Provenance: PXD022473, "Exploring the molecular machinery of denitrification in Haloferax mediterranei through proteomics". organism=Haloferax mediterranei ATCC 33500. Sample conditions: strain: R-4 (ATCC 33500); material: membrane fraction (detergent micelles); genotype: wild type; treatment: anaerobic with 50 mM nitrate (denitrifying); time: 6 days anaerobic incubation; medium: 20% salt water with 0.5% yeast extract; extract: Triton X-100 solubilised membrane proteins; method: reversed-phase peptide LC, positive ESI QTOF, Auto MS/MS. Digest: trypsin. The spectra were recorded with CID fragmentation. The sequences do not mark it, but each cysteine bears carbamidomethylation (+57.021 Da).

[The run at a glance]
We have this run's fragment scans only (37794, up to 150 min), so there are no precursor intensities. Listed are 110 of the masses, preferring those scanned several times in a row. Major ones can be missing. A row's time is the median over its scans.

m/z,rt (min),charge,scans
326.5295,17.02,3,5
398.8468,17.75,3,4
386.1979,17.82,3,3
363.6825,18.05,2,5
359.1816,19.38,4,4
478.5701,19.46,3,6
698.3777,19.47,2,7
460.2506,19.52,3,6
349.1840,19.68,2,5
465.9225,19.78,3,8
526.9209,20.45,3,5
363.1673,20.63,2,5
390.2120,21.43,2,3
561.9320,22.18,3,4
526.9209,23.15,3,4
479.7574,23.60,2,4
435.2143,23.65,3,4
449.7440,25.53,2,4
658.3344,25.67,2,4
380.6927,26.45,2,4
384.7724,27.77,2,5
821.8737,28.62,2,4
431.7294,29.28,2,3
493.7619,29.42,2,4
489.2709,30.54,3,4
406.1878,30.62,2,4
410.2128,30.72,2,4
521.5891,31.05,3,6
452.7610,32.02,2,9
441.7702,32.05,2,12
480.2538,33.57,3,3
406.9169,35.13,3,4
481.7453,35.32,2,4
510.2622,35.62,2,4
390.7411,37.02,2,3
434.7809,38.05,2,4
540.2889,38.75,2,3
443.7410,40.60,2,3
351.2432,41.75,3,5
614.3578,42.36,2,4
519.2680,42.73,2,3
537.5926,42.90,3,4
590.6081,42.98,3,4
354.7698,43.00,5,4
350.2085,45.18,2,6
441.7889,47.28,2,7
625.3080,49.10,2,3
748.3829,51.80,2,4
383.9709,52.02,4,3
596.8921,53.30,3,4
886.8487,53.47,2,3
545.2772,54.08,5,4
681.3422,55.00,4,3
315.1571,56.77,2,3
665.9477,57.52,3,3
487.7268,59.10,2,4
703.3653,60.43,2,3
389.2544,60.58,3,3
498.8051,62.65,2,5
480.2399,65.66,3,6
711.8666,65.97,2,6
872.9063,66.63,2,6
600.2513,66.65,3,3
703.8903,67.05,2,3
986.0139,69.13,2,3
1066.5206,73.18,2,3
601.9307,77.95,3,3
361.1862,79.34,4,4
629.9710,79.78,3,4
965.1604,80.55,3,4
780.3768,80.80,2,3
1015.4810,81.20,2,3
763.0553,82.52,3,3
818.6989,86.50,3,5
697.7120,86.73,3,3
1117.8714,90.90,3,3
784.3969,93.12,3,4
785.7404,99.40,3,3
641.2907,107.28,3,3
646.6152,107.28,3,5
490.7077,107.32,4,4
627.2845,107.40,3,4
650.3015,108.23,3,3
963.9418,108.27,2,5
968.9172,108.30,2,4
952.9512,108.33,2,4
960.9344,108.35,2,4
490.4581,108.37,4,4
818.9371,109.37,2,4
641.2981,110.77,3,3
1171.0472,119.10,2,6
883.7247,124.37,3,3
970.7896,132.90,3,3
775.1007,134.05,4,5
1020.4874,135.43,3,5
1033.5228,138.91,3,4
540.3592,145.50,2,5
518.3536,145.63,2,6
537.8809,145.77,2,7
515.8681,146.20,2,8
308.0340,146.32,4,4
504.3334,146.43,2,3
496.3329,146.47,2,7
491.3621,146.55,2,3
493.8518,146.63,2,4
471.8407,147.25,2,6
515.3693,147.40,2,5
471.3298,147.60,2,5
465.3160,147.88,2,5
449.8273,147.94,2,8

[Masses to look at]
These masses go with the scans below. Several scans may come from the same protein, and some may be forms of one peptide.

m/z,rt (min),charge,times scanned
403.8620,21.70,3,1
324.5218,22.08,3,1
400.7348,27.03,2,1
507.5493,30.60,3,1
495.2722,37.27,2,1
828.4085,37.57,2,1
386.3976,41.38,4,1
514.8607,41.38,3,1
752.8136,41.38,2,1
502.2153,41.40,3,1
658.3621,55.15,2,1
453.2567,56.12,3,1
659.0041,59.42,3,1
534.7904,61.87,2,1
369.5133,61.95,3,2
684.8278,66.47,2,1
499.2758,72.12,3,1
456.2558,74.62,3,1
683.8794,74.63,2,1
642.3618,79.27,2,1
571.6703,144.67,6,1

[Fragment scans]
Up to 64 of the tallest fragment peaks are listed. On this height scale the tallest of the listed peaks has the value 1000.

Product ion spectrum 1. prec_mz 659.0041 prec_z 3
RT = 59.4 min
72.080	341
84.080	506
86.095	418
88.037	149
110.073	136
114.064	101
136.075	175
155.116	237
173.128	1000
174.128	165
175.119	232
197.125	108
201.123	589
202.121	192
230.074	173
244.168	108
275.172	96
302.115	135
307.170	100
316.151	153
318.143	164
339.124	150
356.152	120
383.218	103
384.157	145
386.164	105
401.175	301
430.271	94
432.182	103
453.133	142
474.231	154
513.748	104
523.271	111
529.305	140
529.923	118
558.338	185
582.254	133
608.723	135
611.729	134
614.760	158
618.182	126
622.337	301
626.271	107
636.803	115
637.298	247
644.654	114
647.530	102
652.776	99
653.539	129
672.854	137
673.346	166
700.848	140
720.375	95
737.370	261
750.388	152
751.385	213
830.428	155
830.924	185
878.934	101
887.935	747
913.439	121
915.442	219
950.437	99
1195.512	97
Candidates:
1) TVDWETGEEKEIQVVGR | confident, 99%
Matched peaks:
173.128 a(2)
887.935 y(15)++
201.123 b(2)
84.080 immonium K-NH3
86.095 immonium L/I
72.080 immonium V
622.337 y(11)++
737.370 y(13)++
175.119 y(1)
558.338 y(5)
830.924 y(14)++ 13C
830.428 y(14)++
316.151 b(3)
529.305 y(9)++
672.854 y(12)++
302.115 int. DW
878.934 y(15)-H2O++
652.776 b(11)++
430.271 y(4)

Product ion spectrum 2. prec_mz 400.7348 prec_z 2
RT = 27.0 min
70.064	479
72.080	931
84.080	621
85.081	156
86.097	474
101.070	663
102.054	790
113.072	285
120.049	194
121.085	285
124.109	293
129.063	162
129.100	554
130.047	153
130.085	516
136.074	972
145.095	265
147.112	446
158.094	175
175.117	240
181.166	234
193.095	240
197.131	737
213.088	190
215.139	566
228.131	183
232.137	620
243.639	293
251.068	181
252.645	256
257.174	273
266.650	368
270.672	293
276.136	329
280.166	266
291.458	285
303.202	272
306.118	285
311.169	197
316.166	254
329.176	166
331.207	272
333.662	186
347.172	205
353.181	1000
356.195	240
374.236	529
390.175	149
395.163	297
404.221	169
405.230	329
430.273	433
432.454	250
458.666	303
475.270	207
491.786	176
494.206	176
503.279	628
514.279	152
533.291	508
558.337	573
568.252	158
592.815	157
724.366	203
Relative to scan 1, the neutral mass is about 1174.54 Da lighter. Recurring here: that scan's y(1), y(4) and y(5).
Candidates:
1) EIQVVGR | confident, 99%
Matched peaks:
353.181 b(3)-H2O
72.080 immonium V
102.054 a(1)
101.070 immonium Q
232.137 y(2)
558.337 y(5)
215.139 a(2)
86.097 immonium L/I
430.273 y(4)
331.207 y(3)
175.117 y(1)
158.094 y(1)-NH3

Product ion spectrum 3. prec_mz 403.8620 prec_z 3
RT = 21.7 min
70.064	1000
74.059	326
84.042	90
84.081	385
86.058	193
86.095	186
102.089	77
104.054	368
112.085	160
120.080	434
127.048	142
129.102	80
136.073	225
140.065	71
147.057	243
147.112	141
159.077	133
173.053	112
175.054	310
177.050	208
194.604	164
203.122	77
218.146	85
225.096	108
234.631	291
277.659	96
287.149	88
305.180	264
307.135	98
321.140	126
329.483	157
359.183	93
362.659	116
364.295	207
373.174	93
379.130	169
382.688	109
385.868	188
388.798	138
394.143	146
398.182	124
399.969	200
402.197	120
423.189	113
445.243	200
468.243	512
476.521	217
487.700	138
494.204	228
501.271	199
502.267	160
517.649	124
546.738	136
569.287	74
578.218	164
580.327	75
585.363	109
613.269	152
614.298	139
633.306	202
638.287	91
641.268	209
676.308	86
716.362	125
Candidates:
1) PSHGDFTYSAK | fairly confident, 90%
Matched peaks:
70.064 immonium P
468.243 y(4)
120.080 immonium F
84.081 immonium K-NH3
74.059 y(1)++
234.631 y(4)++
305.180 y(3)
494.204 b(5)
136.073 immonium Y
641.268 b(6)
613.269 a(6)
147.112 y(1)
487.700 b(9)-H2O++
321.140 b(6)++
716.362 y(6)
398.182 parent-NH3+++
362.659 b(7)-H2O++
423.189 int. TYSA
218.146 y(2)
129.102 y(1)-H2O
569.287 y(5)

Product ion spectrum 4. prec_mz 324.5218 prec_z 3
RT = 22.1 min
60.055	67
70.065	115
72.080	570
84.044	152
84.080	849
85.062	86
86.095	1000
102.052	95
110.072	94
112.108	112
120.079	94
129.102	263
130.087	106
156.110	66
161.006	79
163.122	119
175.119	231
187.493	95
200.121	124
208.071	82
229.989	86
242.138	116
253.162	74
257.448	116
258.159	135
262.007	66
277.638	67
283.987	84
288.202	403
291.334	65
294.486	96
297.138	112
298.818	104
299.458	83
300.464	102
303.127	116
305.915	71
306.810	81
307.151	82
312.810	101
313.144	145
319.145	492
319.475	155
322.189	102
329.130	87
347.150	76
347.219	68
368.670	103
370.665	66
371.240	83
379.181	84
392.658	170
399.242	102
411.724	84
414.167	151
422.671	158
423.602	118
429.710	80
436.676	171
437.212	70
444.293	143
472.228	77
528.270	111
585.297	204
Candidates:
1) LREEGVIR | tentative, 50%
Matched peaks:
86.095 immonium L/I
72.080 immonium V
288.202 y(2)
175.119 y(1)
585.297 b(5)
84.044 immonium E-H2O
444.293 y(4)
200.121 b(3)++
528.270 b(4)
371.240 a(3)
253.162 b(2)-NH3

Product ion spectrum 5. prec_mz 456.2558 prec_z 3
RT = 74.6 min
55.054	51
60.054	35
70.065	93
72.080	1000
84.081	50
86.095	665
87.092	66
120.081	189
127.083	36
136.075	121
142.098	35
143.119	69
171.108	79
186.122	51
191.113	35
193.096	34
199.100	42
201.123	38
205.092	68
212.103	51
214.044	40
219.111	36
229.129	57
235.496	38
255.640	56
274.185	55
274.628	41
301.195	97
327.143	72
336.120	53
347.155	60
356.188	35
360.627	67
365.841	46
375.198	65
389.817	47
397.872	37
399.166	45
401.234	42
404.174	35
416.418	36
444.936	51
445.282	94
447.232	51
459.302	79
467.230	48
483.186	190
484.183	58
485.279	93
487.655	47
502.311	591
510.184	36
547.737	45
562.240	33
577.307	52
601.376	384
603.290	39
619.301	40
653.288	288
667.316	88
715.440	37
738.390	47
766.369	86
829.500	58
Candidates:
1) VAFGYDIVGK[Carbamyl]VR | fairly confident, 90%
Matched peaks:
72.080 immonium V
86.095 immonium L/I
502.311 y(4)
601.376 y(5)
653.288 b(6)
483.186 int. FGYD
120.081 immonium F
136.075 immonium Y
301.195 y(5)++
445.282 y(3)
485.279 y(4)-NH3
766.369 b(7)
143.119 a(2)
375.198 b(4)
829.500 y(7)
229.129 int. GK[Carbamyl]
274.185 y(2)
219.111 int. AF

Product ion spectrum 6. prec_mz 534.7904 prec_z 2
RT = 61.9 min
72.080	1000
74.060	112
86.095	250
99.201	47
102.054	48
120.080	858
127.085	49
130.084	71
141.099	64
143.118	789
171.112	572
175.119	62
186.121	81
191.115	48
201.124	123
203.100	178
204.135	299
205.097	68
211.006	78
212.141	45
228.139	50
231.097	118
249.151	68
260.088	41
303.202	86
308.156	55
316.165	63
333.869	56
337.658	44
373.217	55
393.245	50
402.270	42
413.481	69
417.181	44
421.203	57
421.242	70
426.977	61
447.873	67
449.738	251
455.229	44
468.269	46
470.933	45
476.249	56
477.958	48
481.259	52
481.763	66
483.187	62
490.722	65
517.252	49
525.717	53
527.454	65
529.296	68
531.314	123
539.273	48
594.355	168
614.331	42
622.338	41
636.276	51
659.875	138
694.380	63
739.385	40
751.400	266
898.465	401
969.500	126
Relative to scan 5, this peptide measures about 298.18 Da lighter. Shifted by that mass: that scan's y(4) to 204.135 (y(2) here), y(5) to 303.202 (y(3) here), y(7) to 531.314 (y(5) here).
Candidates:
1) VAFGYDIVGK | confident, 99%
Matched peaks:
72.080 immonium V
120.080 immonium F
143.118 a(2)
171.112 b(2)
898.465 y(8)
204.135 y(2)
751.400 y(7)
449.738 y(8)++
86.095 immonium L/I
969.500 y(9)
531.314 y(5)
303.202 y(3)
130.084 y(1)-NH3
205.097 int. FG
694.380 y(6)
483.187 int. FGYD
476.249 y(9)-H2O++

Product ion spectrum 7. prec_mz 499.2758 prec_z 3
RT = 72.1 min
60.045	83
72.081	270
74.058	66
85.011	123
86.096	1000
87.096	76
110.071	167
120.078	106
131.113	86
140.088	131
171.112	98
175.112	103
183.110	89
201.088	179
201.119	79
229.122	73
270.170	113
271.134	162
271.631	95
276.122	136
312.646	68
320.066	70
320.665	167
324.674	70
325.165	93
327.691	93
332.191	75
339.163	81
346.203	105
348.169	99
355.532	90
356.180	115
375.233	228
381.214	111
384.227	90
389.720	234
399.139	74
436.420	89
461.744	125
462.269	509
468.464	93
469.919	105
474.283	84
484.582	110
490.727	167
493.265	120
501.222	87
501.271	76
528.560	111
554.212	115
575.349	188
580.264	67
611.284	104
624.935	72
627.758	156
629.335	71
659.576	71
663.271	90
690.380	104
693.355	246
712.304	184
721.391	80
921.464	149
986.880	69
Candidates:
1) AELHELLDLSTVR | confident, 99%
Matched peaks:
86.096 immonium L/I
462.269 y(4)
72.081 immonium V
693.355 b(6)
375.233 y(3)
575.349 y(5)
201.088 b(2)
110.071 immonium H
921.464 b(8)
493.265 parent-H2O+++
690.380 y(6)
60.045 immonium S
580.264 b(5)

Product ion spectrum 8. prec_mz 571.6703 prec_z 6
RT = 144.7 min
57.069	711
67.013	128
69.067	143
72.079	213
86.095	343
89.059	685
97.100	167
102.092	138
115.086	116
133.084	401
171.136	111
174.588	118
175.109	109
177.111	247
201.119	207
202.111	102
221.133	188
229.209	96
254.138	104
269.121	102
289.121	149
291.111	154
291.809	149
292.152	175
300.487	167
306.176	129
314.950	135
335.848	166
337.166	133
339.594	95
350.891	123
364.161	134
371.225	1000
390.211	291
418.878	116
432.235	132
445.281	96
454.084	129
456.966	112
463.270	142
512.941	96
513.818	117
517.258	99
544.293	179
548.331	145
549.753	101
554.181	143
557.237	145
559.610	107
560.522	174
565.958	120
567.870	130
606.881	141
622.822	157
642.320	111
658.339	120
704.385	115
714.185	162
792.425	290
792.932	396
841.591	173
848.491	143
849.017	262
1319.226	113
Candidates: not identified

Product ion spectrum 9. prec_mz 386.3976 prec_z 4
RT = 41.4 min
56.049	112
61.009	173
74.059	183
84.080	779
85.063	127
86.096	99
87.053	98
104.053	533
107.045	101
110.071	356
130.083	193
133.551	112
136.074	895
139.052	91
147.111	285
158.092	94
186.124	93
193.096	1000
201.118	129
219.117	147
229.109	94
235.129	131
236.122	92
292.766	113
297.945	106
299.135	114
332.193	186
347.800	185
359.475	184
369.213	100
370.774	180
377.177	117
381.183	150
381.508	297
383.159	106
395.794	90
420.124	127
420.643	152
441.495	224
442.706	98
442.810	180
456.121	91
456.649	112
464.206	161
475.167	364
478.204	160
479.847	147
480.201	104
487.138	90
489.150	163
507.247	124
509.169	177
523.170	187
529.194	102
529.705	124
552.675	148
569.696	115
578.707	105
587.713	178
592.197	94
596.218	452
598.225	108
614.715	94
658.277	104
Candidates: no reliable match

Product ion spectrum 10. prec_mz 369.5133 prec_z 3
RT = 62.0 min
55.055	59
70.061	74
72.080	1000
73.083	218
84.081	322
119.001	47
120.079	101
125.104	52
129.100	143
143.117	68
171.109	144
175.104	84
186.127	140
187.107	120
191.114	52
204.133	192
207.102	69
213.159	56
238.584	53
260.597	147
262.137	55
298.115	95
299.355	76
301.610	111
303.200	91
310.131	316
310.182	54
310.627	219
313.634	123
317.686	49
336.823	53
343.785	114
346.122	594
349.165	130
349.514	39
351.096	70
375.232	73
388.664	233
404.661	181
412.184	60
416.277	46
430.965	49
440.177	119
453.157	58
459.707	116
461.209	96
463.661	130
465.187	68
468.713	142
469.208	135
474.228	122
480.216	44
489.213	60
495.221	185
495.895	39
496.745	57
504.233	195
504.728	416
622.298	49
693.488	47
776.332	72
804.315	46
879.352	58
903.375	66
Candidates:
1) VAFGYDIVGK with a calcium ion in place of two protons (+37.947 Da) (unlocalised) | doubtful, 35%
Matched peaks:
72.080 immonium V
84.081 immonium K-NH3
73.083 immonium V 13C
504.233 y(9)++
204.133 y(2)
495.221 y(9)-H2O++
171.109 b(2)
129.100 y(1)-H2O
468.713 y(8)++
187.107 y(2)-NH3
459.707 y(8)-H2O++
120.079 immonium F
303.200 y(3)
143.117 a(2)
903.375 b(8)
416.277 y(4)
804.315 b(7)

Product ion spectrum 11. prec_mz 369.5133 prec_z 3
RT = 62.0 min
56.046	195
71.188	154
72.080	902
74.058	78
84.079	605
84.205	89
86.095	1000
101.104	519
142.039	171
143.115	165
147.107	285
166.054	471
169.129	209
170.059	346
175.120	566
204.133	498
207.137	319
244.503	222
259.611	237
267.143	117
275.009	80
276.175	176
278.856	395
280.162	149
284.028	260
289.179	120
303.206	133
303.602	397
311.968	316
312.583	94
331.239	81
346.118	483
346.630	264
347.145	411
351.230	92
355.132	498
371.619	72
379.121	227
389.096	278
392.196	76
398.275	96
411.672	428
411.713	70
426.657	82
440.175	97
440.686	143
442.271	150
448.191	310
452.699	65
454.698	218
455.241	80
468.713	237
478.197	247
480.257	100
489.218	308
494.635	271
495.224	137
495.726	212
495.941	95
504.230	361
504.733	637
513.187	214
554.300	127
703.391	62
Candidates: none found

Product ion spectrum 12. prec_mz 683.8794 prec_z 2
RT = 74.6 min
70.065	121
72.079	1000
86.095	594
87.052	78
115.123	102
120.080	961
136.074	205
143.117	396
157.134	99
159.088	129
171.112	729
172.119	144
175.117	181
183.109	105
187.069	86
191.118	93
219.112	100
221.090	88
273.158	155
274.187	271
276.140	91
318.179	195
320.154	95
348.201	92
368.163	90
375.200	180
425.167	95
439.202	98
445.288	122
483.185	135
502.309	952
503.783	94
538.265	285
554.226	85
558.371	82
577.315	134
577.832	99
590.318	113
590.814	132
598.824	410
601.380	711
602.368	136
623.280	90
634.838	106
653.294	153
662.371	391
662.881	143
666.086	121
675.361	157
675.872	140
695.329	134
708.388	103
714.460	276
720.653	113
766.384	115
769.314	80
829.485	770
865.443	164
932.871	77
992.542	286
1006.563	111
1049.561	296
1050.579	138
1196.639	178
The same neutral mass as scan 5, at another charge and at about the same time. The peaks in common include that scan's b(4), b(6), b(7), y(2), y(3), y(4), y(5) and y(7).
Candidates:
1) VAFGYDIVGK[Carbamyl]VR | fairly confident, 90%
Matched peaks:
72.079 immonium V
120.080 immonium F
502.309 y(4)
829.485 y(7)
171.112 b(2)
601.380 y(5)
86.095 immonium L/I
598.824 y(10)++
143.117 a(2)
1049.561 y(9)
992.542 y(8)
538.265 b(5)
714.460 y(6)
274.187 y(2)
136.074 immonium Y
318.179 b(3)
175.117 y(1)
375.200 b(4)
1196.639 y(10)
865.443 b(8)
675.361 parent-NH3++
653.294 b(6)
483.185 int. FGYD
445.288 y(3)
766.384 b(7)
590.318 y(10)-NH3++
219.112 int. AF
191.118 int. AF-CO
368.163 int. FGY
221.090 int. GY

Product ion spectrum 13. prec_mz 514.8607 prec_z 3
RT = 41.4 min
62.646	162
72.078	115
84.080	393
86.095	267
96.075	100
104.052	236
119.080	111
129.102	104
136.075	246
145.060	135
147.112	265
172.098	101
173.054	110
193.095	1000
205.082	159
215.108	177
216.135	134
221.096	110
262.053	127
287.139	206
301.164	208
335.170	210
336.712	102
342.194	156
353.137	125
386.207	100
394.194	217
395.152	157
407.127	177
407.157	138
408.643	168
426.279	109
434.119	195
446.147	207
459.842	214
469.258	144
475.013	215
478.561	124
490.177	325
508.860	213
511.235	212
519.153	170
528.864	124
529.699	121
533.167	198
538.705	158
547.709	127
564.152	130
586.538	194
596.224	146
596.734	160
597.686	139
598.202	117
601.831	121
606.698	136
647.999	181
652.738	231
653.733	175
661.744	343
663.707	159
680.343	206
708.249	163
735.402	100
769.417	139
Candidates:
1) GYMDSGFDYHNAK with a calcium ion in place of two protons (+37.947 Da); the site is not settled | tentative, 40%
Matched peaks:
193.095 a(2)
84.080 immonium K-NH3
661.744 y(11)++
147.112 y(1)
136.075 immonium Y
104.052 immonium M
652.738 y(11)-H2O++
508.860 parent-H2O+++
538.705 y(9)++
596.224 y(10)++
469.258 y(4)
407.157 int. DSGF
529.699 y(9)-H2O++
221.096 b(2)
129.102 y(1)-H2O

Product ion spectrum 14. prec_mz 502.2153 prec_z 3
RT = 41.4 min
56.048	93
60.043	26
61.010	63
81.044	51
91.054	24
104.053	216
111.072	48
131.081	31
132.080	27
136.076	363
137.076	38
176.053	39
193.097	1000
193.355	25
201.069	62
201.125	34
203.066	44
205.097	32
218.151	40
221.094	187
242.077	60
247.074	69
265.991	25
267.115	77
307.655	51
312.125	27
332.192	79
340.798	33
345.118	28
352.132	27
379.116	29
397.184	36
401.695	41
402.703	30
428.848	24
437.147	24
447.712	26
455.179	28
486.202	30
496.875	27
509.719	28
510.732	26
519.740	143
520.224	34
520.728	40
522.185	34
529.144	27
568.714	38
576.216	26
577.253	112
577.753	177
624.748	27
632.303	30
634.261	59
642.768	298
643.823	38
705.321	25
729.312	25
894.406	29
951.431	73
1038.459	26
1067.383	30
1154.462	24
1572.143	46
Candidates:
1) GYMDSGFDYHNAK | confident, 99%
Matched peaks:
193.097 a(2)
136.076 immonium Y
642.768 y(11)++
104.053 immonium M
221.094 b(2)
519.740 y(9)++
577.253 y(10)++
332.192 y(3)
951.431 y(8)
247.074 int. MD
634.261 y(11)-NH3++
203.066 int. DS
218.151 y(2)
201.125 y(2)-NH3
205.097 int. GF
632.303 y(5)
894.406 y(7)
352.132 b(3)
510.732 y(9)-H2O++
447.712 y(7)++
60.043 immonium S
1038.459 y(9)
428.848 y(11)+++

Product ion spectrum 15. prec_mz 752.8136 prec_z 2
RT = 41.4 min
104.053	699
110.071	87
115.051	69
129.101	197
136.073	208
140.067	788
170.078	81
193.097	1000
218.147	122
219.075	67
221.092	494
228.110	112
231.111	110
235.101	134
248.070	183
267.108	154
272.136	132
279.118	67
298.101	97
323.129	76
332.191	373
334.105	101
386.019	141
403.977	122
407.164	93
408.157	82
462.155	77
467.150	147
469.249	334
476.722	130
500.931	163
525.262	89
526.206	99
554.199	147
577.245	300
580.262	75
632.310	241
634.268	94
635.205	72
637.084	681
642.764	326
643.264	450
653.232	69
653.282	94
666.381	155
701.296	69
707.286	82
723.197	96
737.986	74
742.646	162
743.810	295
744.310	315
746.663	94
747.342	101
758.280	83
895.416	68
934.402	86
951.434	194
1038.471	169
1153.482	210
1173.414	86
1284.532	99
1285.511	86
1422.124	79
Same neutral mass as scan 14, in a different charge state and at about the same time. Recurring here: scan 14's b(2), y(2), y(3), y(5), y(8), y(9), y(10)++ and y(11)++.
Candidates:
1) GYMDSGFDYHNAK | confident, 99%
Matched peaks:
193.097 a(2)
104.053 immonium M
221.092 b(2)
643.264 y(11)++ 13C
332.191 y(3)
469.249 y(4)
642.764 y(11)++
744.310 parent-NH3++
577.245 y(10)++
743.810 parent-H2O++
632.310 y(5)
1153.482 y(10)
136.073 immonium Y
129.101 y(1)-H2O
951.434 y(8)
1038.471 y(9)
467.150 b(4)
554.199 b(5)
218.147 y(2)
747.342 y(6)
334.105 int. MDS
1284.532 y(11)
634.268 y(11)-NH3++
110.071 immonium H
934.402 y(8)-NH3
1173.414 b(10)
758.280 b(7)

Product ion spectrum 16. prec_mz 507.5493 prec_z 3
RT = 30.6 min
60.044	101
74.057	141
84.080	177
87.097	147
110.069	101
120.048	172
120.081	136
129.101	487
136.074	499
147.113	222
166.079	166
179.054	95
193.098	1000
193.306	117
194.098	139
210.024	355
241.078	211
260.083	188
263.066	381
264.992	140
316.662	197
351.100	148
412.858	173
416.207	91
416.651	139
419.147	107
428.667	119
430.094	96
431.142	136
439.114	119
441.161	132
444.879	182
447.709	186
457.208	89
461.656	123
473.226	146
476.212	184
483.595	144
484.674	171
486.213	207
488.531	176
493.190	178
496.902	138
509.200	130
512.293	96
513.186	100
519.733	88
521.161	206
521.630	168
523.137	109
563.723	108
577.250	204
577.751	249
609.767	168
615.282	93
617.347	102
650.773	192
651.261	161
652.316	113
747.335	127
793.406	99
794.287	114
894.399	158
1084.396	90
Relative to scan 14, this peptide measures about 16.00 Da heavier. The peaks in common include scan 14's y(7), y(7)++, y(9)++ and y(10)++. Moved by the same mass, divided by the ion's charge: that scan's y(11)++ to 650.773.
Candidates:
1) GYM[Oxidation]DSGFDYHNAK | fairly confident, 90%
Matched peaks:
193.098 a(2)
136.074 immonium Y
129.101 y(1)-H2O
577.751 y(10)++ 13C
147.113 y(1)
577.250 y(10)++
316.662 y(5)++
650.773 y(11)++
447.709 y(7)++
476.212 y(8)++
84.080 immonium K-NH3
488.531 y(12)+++
894.399 y(7)
120.081 immonium F
747.335 y(6)
60.044 immonium S
110.069 immonium H
615.282 y(5)-NH3
519.733 y(9)++

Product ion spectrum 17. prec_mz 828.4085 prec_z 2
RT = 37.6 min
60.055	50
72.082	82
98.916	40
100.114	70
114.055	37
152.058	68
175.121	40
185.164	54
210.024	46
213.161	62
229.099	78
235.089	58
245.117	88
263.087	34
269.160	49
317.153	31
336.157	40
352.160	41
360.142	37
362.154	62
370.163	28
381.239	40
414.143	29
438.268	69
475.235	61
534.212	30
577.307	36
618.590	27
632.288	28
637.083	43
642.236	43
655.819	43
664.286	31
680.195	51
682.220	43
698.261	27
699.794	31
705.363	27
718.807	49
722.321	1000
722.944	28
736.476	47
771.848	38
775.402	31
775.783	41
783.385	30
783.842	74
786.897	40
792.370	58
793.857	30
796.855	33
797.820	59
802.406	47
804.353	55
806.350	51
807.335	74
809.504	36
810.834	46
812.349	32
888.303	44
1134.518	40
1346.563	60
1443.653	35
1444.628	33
Candidates:
1) IVPAGGDEDGIGTSPDR | fairly confident, 90%
Matched peaks:
722.321 y(15)++
72.082 immonium V
438.268 b(5)
213.161 b(2)
1346.563 y(14)
185.164 a(2)
802.406 y(8)
175.121 y(1)
771.848 y(16)++
1443.653 y(15)
632.288 y(6)

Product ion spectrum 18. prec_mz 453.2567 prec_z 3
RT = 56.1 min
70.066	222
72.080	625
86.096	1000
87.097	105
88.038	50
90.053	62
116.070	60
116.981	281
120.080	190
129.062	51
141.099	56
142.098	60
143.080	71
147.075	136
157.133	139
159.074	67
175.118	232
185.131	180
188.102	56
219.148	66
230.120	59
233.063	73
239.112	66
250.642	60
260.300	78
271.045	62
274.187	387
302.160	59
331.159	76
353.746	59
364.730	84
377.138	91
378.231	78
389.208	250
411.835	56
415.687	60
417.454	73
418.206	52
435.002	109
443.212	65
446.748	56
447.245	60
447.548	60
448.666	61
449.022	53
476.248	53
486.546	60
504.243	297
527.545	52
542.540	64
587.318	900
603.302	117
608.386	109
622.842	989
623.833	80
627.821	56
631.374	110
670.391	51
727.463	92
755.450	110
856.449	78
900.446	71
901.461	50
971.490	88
Candidates:
1) LAVRPAFVDDVR | confident, 99%
Matched peaks:
86.096 immonium L/I
622.842 y(11)++
587.318 y(10)++
72.080 immonium V
274.187 y(2)
504.243 y(4)
389.208 y(3)
175.118 y(1)
70.066 immonium P
120.080 immonium F
185.131 b(2)
157.133 a(2)
603.302 y(5)
755.450 b(7)
608.386 b(6)
87.097 immonium L/I 13C
727.463 a(7)
378.231 b(7)++
900.446 y(8)-H2O
302.160 y(5)++
88.038 immonium D

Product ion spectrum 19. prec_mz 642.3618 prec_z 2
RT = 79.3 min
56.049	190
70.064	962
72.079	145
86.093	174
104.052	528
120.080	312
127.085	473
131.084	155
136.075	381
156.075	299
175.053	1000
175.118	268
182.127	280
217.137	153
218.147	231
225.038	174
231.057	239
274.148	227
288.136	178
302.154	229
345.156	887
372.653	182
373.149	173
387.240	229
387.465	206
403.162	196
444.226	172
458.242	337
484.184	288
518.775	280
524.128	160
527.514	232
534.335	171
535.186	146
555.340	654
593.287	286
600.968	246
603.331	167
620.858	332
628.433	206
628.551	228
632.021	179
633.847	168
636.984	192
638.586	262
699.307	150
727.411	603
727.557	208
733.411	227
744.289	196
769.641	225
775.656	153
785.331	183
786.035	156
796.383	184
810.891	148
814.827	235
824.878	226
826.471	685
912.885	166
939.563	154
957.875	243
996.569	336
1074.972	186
Candidates:
1) [Carbamyl]-MIGLVVVSHSAK | fairly confident, 90%
Matched peaks:
175.053 b(1)
345.156 b(3)
826.471 y(8)
555.340 y(11)++
727.411 y(7)
104.052 immonium M
458.242 b(4)
996.569 y(10)
218.147 y(2)
288.136 b(2)
86.093 immonium L/I
633.847 parent-NH3++
939.563 y(9)
72.079 immonium V

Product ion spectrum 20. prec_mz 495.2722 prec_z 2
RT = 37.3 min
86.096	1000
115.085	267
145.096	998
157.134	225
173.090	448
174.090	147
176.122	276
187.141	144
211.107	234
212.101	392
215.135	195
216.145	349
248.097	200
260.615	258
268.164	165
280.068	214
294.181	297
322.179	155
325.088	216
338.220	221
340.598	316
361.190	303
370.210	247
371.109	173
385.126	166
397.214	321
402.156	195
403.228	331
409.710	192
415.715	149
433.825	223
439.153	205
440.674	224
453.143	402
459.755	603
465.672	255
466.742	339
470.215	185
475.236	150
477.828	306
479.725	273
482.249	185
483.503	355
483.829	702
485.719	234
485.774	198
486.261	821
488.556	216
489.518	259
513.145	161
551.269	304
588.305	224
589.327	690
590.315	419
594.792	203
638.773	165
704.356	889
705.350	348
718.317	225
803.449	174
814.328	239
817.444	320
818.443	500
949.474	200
Candidates:
1) ATLDSVVER | fairly confident, 90%
Matched peaks:
86.096 immonium L/I
145.096 a(2)
704.356 y(6)
486.261 parent-H2O++
589.327 y(5)
459.755 y(8)++
173.090 b(2)
403.228 y(3)
817.444 y(7)
470.215 b(5)-H2O
268.164 b(3)-H2O

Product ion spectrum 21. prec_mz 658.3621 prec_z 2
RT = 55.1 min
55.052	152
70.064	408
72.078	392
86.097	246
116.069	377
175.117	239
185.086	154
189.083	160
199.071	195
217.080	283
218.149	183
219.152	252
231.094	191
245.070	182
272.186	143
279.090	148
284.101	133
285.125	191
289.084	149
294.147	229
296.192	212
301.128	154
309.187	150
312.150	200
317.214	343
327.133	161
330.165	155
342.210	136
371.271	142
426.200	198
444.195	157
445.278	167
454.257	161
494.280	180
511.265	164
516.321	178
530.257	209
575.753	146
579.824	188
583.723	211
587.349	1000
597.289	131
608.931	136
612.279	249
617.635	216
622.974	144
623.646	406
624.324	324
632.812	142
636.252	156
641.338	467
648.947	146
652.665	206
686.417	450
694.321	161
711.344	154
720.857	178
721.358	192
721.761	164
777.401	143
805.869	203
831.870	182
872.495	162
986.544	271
Candidates:
1) ETVNWVAAGAVAK | fairly confident, 90%
Matched peaks:
587.349 y(7)
686.417 y(8)
72.078 immonium V
317.214 y(3)
986.544 y(10)
612.279 b(5)-H2O
312.150 b(3)-H2O
426.200 b(4)-H2O
231.094 b(2)
218.149 y(2)
516.321 y(6)
445.278 y(5)
872.495 y(9)
330.165 b(3)
711.344 b(6)-H2O

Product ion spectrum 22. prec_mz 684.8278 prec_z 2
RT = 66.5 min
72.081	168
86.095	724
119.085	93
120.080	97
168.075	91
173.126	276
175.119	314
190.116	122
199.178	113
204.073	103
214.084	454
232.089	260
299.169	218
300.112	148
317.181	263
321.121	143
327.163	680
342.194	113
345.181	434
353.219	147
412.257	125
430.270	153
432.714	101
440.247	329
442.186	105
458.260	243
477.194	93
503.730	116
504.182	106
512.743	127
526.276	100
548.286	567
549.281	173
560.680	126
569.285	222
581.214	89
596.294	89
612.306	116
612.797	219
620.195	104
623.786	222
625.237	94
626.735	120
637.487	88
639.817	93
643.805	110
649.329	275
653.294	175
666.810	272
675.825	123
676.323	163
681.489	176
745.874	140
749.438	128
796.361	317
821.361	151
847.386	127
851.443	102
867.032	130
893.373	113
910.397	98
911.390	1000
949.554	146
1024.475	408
Candidates:
1) GSSLLDM[Oxidation]TPFER | confident, 99%
Matched peaks:
911.390 y(7)
86.095 immonium L/I
327.163 b(4)-H2O
548.286 y(4)
214.084 b(3)-H2O
345.181 b(4)
1024.475 y(8)
440.247 b(5)-H2O
796.361 y(6)
175.119 y(1)
649.329 y(5)
317.181 a(4)
232.089 b(3)
458.260 b(5)
569.285 y(9)++
612.797 y(10)++
676.323 parent-NH3++
821.361 b(8)
512.743 y(8)++
675.825 parent-H2O++
503.730 y(8)-H2O++
893.373 y(7)-H2O
120.080 immonium F

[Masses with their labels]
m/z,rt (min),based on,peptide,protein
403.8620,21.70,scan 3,PSHGDFTYSAK,aroC
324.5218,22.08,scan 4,LREEGVIR (only a guess),"lrp, if the peptide is right"
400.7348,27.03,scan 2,EIQVVGR,aroC
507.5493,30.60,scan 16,GYM[Oxidation]DSGFDYHNAK,DUF7973 domain-containing protein (I3R4Z9)
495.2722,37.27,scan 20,ATLDSVVER,pts
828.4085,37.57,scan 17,IVPAGGDEDGIGTSPDR,pts
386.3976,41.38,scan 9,unknown,-
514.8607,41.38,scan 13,GYMDSGFDYHNAK with a calcium ion in place of two protons (+37.947 Da); the site is not settled (only a guess),"DUF7973 domain-containing protein (I3R4Z9), if the peptide is right"
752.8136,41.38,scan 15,GYMDSGFDYHNAK,DUF7973 domain-containing protein (I3R4Z9)
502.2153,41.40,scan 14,GYMDSGFDYHNAK,DUF7973 domain-containing protein (I3R4Z9)
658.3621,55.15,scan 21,ETVNWVAAGAVAK,aroC
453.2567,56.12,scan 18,LAVRPAFVDDVR,lrp
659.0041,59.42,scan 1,TVDWETGEEKEIQVVGR,aroC
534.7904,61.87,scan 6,VAFGYDIVGK,DUF7973 domain-containing protein (I3R4Z9)
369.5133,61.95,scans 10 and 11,"VAFGYDIVGK and a calcium ion in place of two protons (+37.947 Da), position not fixed by the fragments (only a guess)","DUF7973 domain-containing protein (I3R4Z9), if the peptide is right"
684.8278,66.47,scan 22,GSSLLDM[Oxidation]TPFER,DUF7973 domain-containing protein (I3R4Z9)
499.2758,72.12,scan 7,AELHELLDLSTVR,lrp
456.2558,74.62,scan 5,VAFGYDIVGK[Carbamyl]VR,DUF7973 domain-containing protein (I3R4Z9)
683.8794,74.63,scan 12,VAFGYDIVGK[Carbamyl]VR,DUF7973 domain-containing protein (I3R4Z9)
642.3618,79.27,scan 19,[Carbamyl]-MIGLVVVSHSAK,pts
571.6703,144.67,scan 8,unknown,-

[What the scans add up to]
- Scans 1, 2, 3 and 21: 4 peptides of Chorismate synthase (aroC, I3R4C2). These scans cover residues 104-114, 130-142 and 314-330 of its 385 residues.
- Scans 5, 6, 12, 14, 15, 16 and 22: 4 peptides of DUF7973 domain-containing protein (HFX_1603, I3R4Z9). These scans cover residues 84-96 and 149-172 of its 336 residues. Scans 10 and 13 may belong here too.
- Scans 7 and 18: 2 peptides of ArsR family transcriptional regulator (lrp, I3R5L6). These scans cover residues 72-83 and 116-128 of its 201 residues. Scan 4 may belong here too.
- Scans 17, 19 and 20: 3 peptides of phosphoenolpyruvate--glycerone phosphotransferase (pts, I3R501). These scans cover residues 1-12, 31-47 and 109-117 of its 128 residues.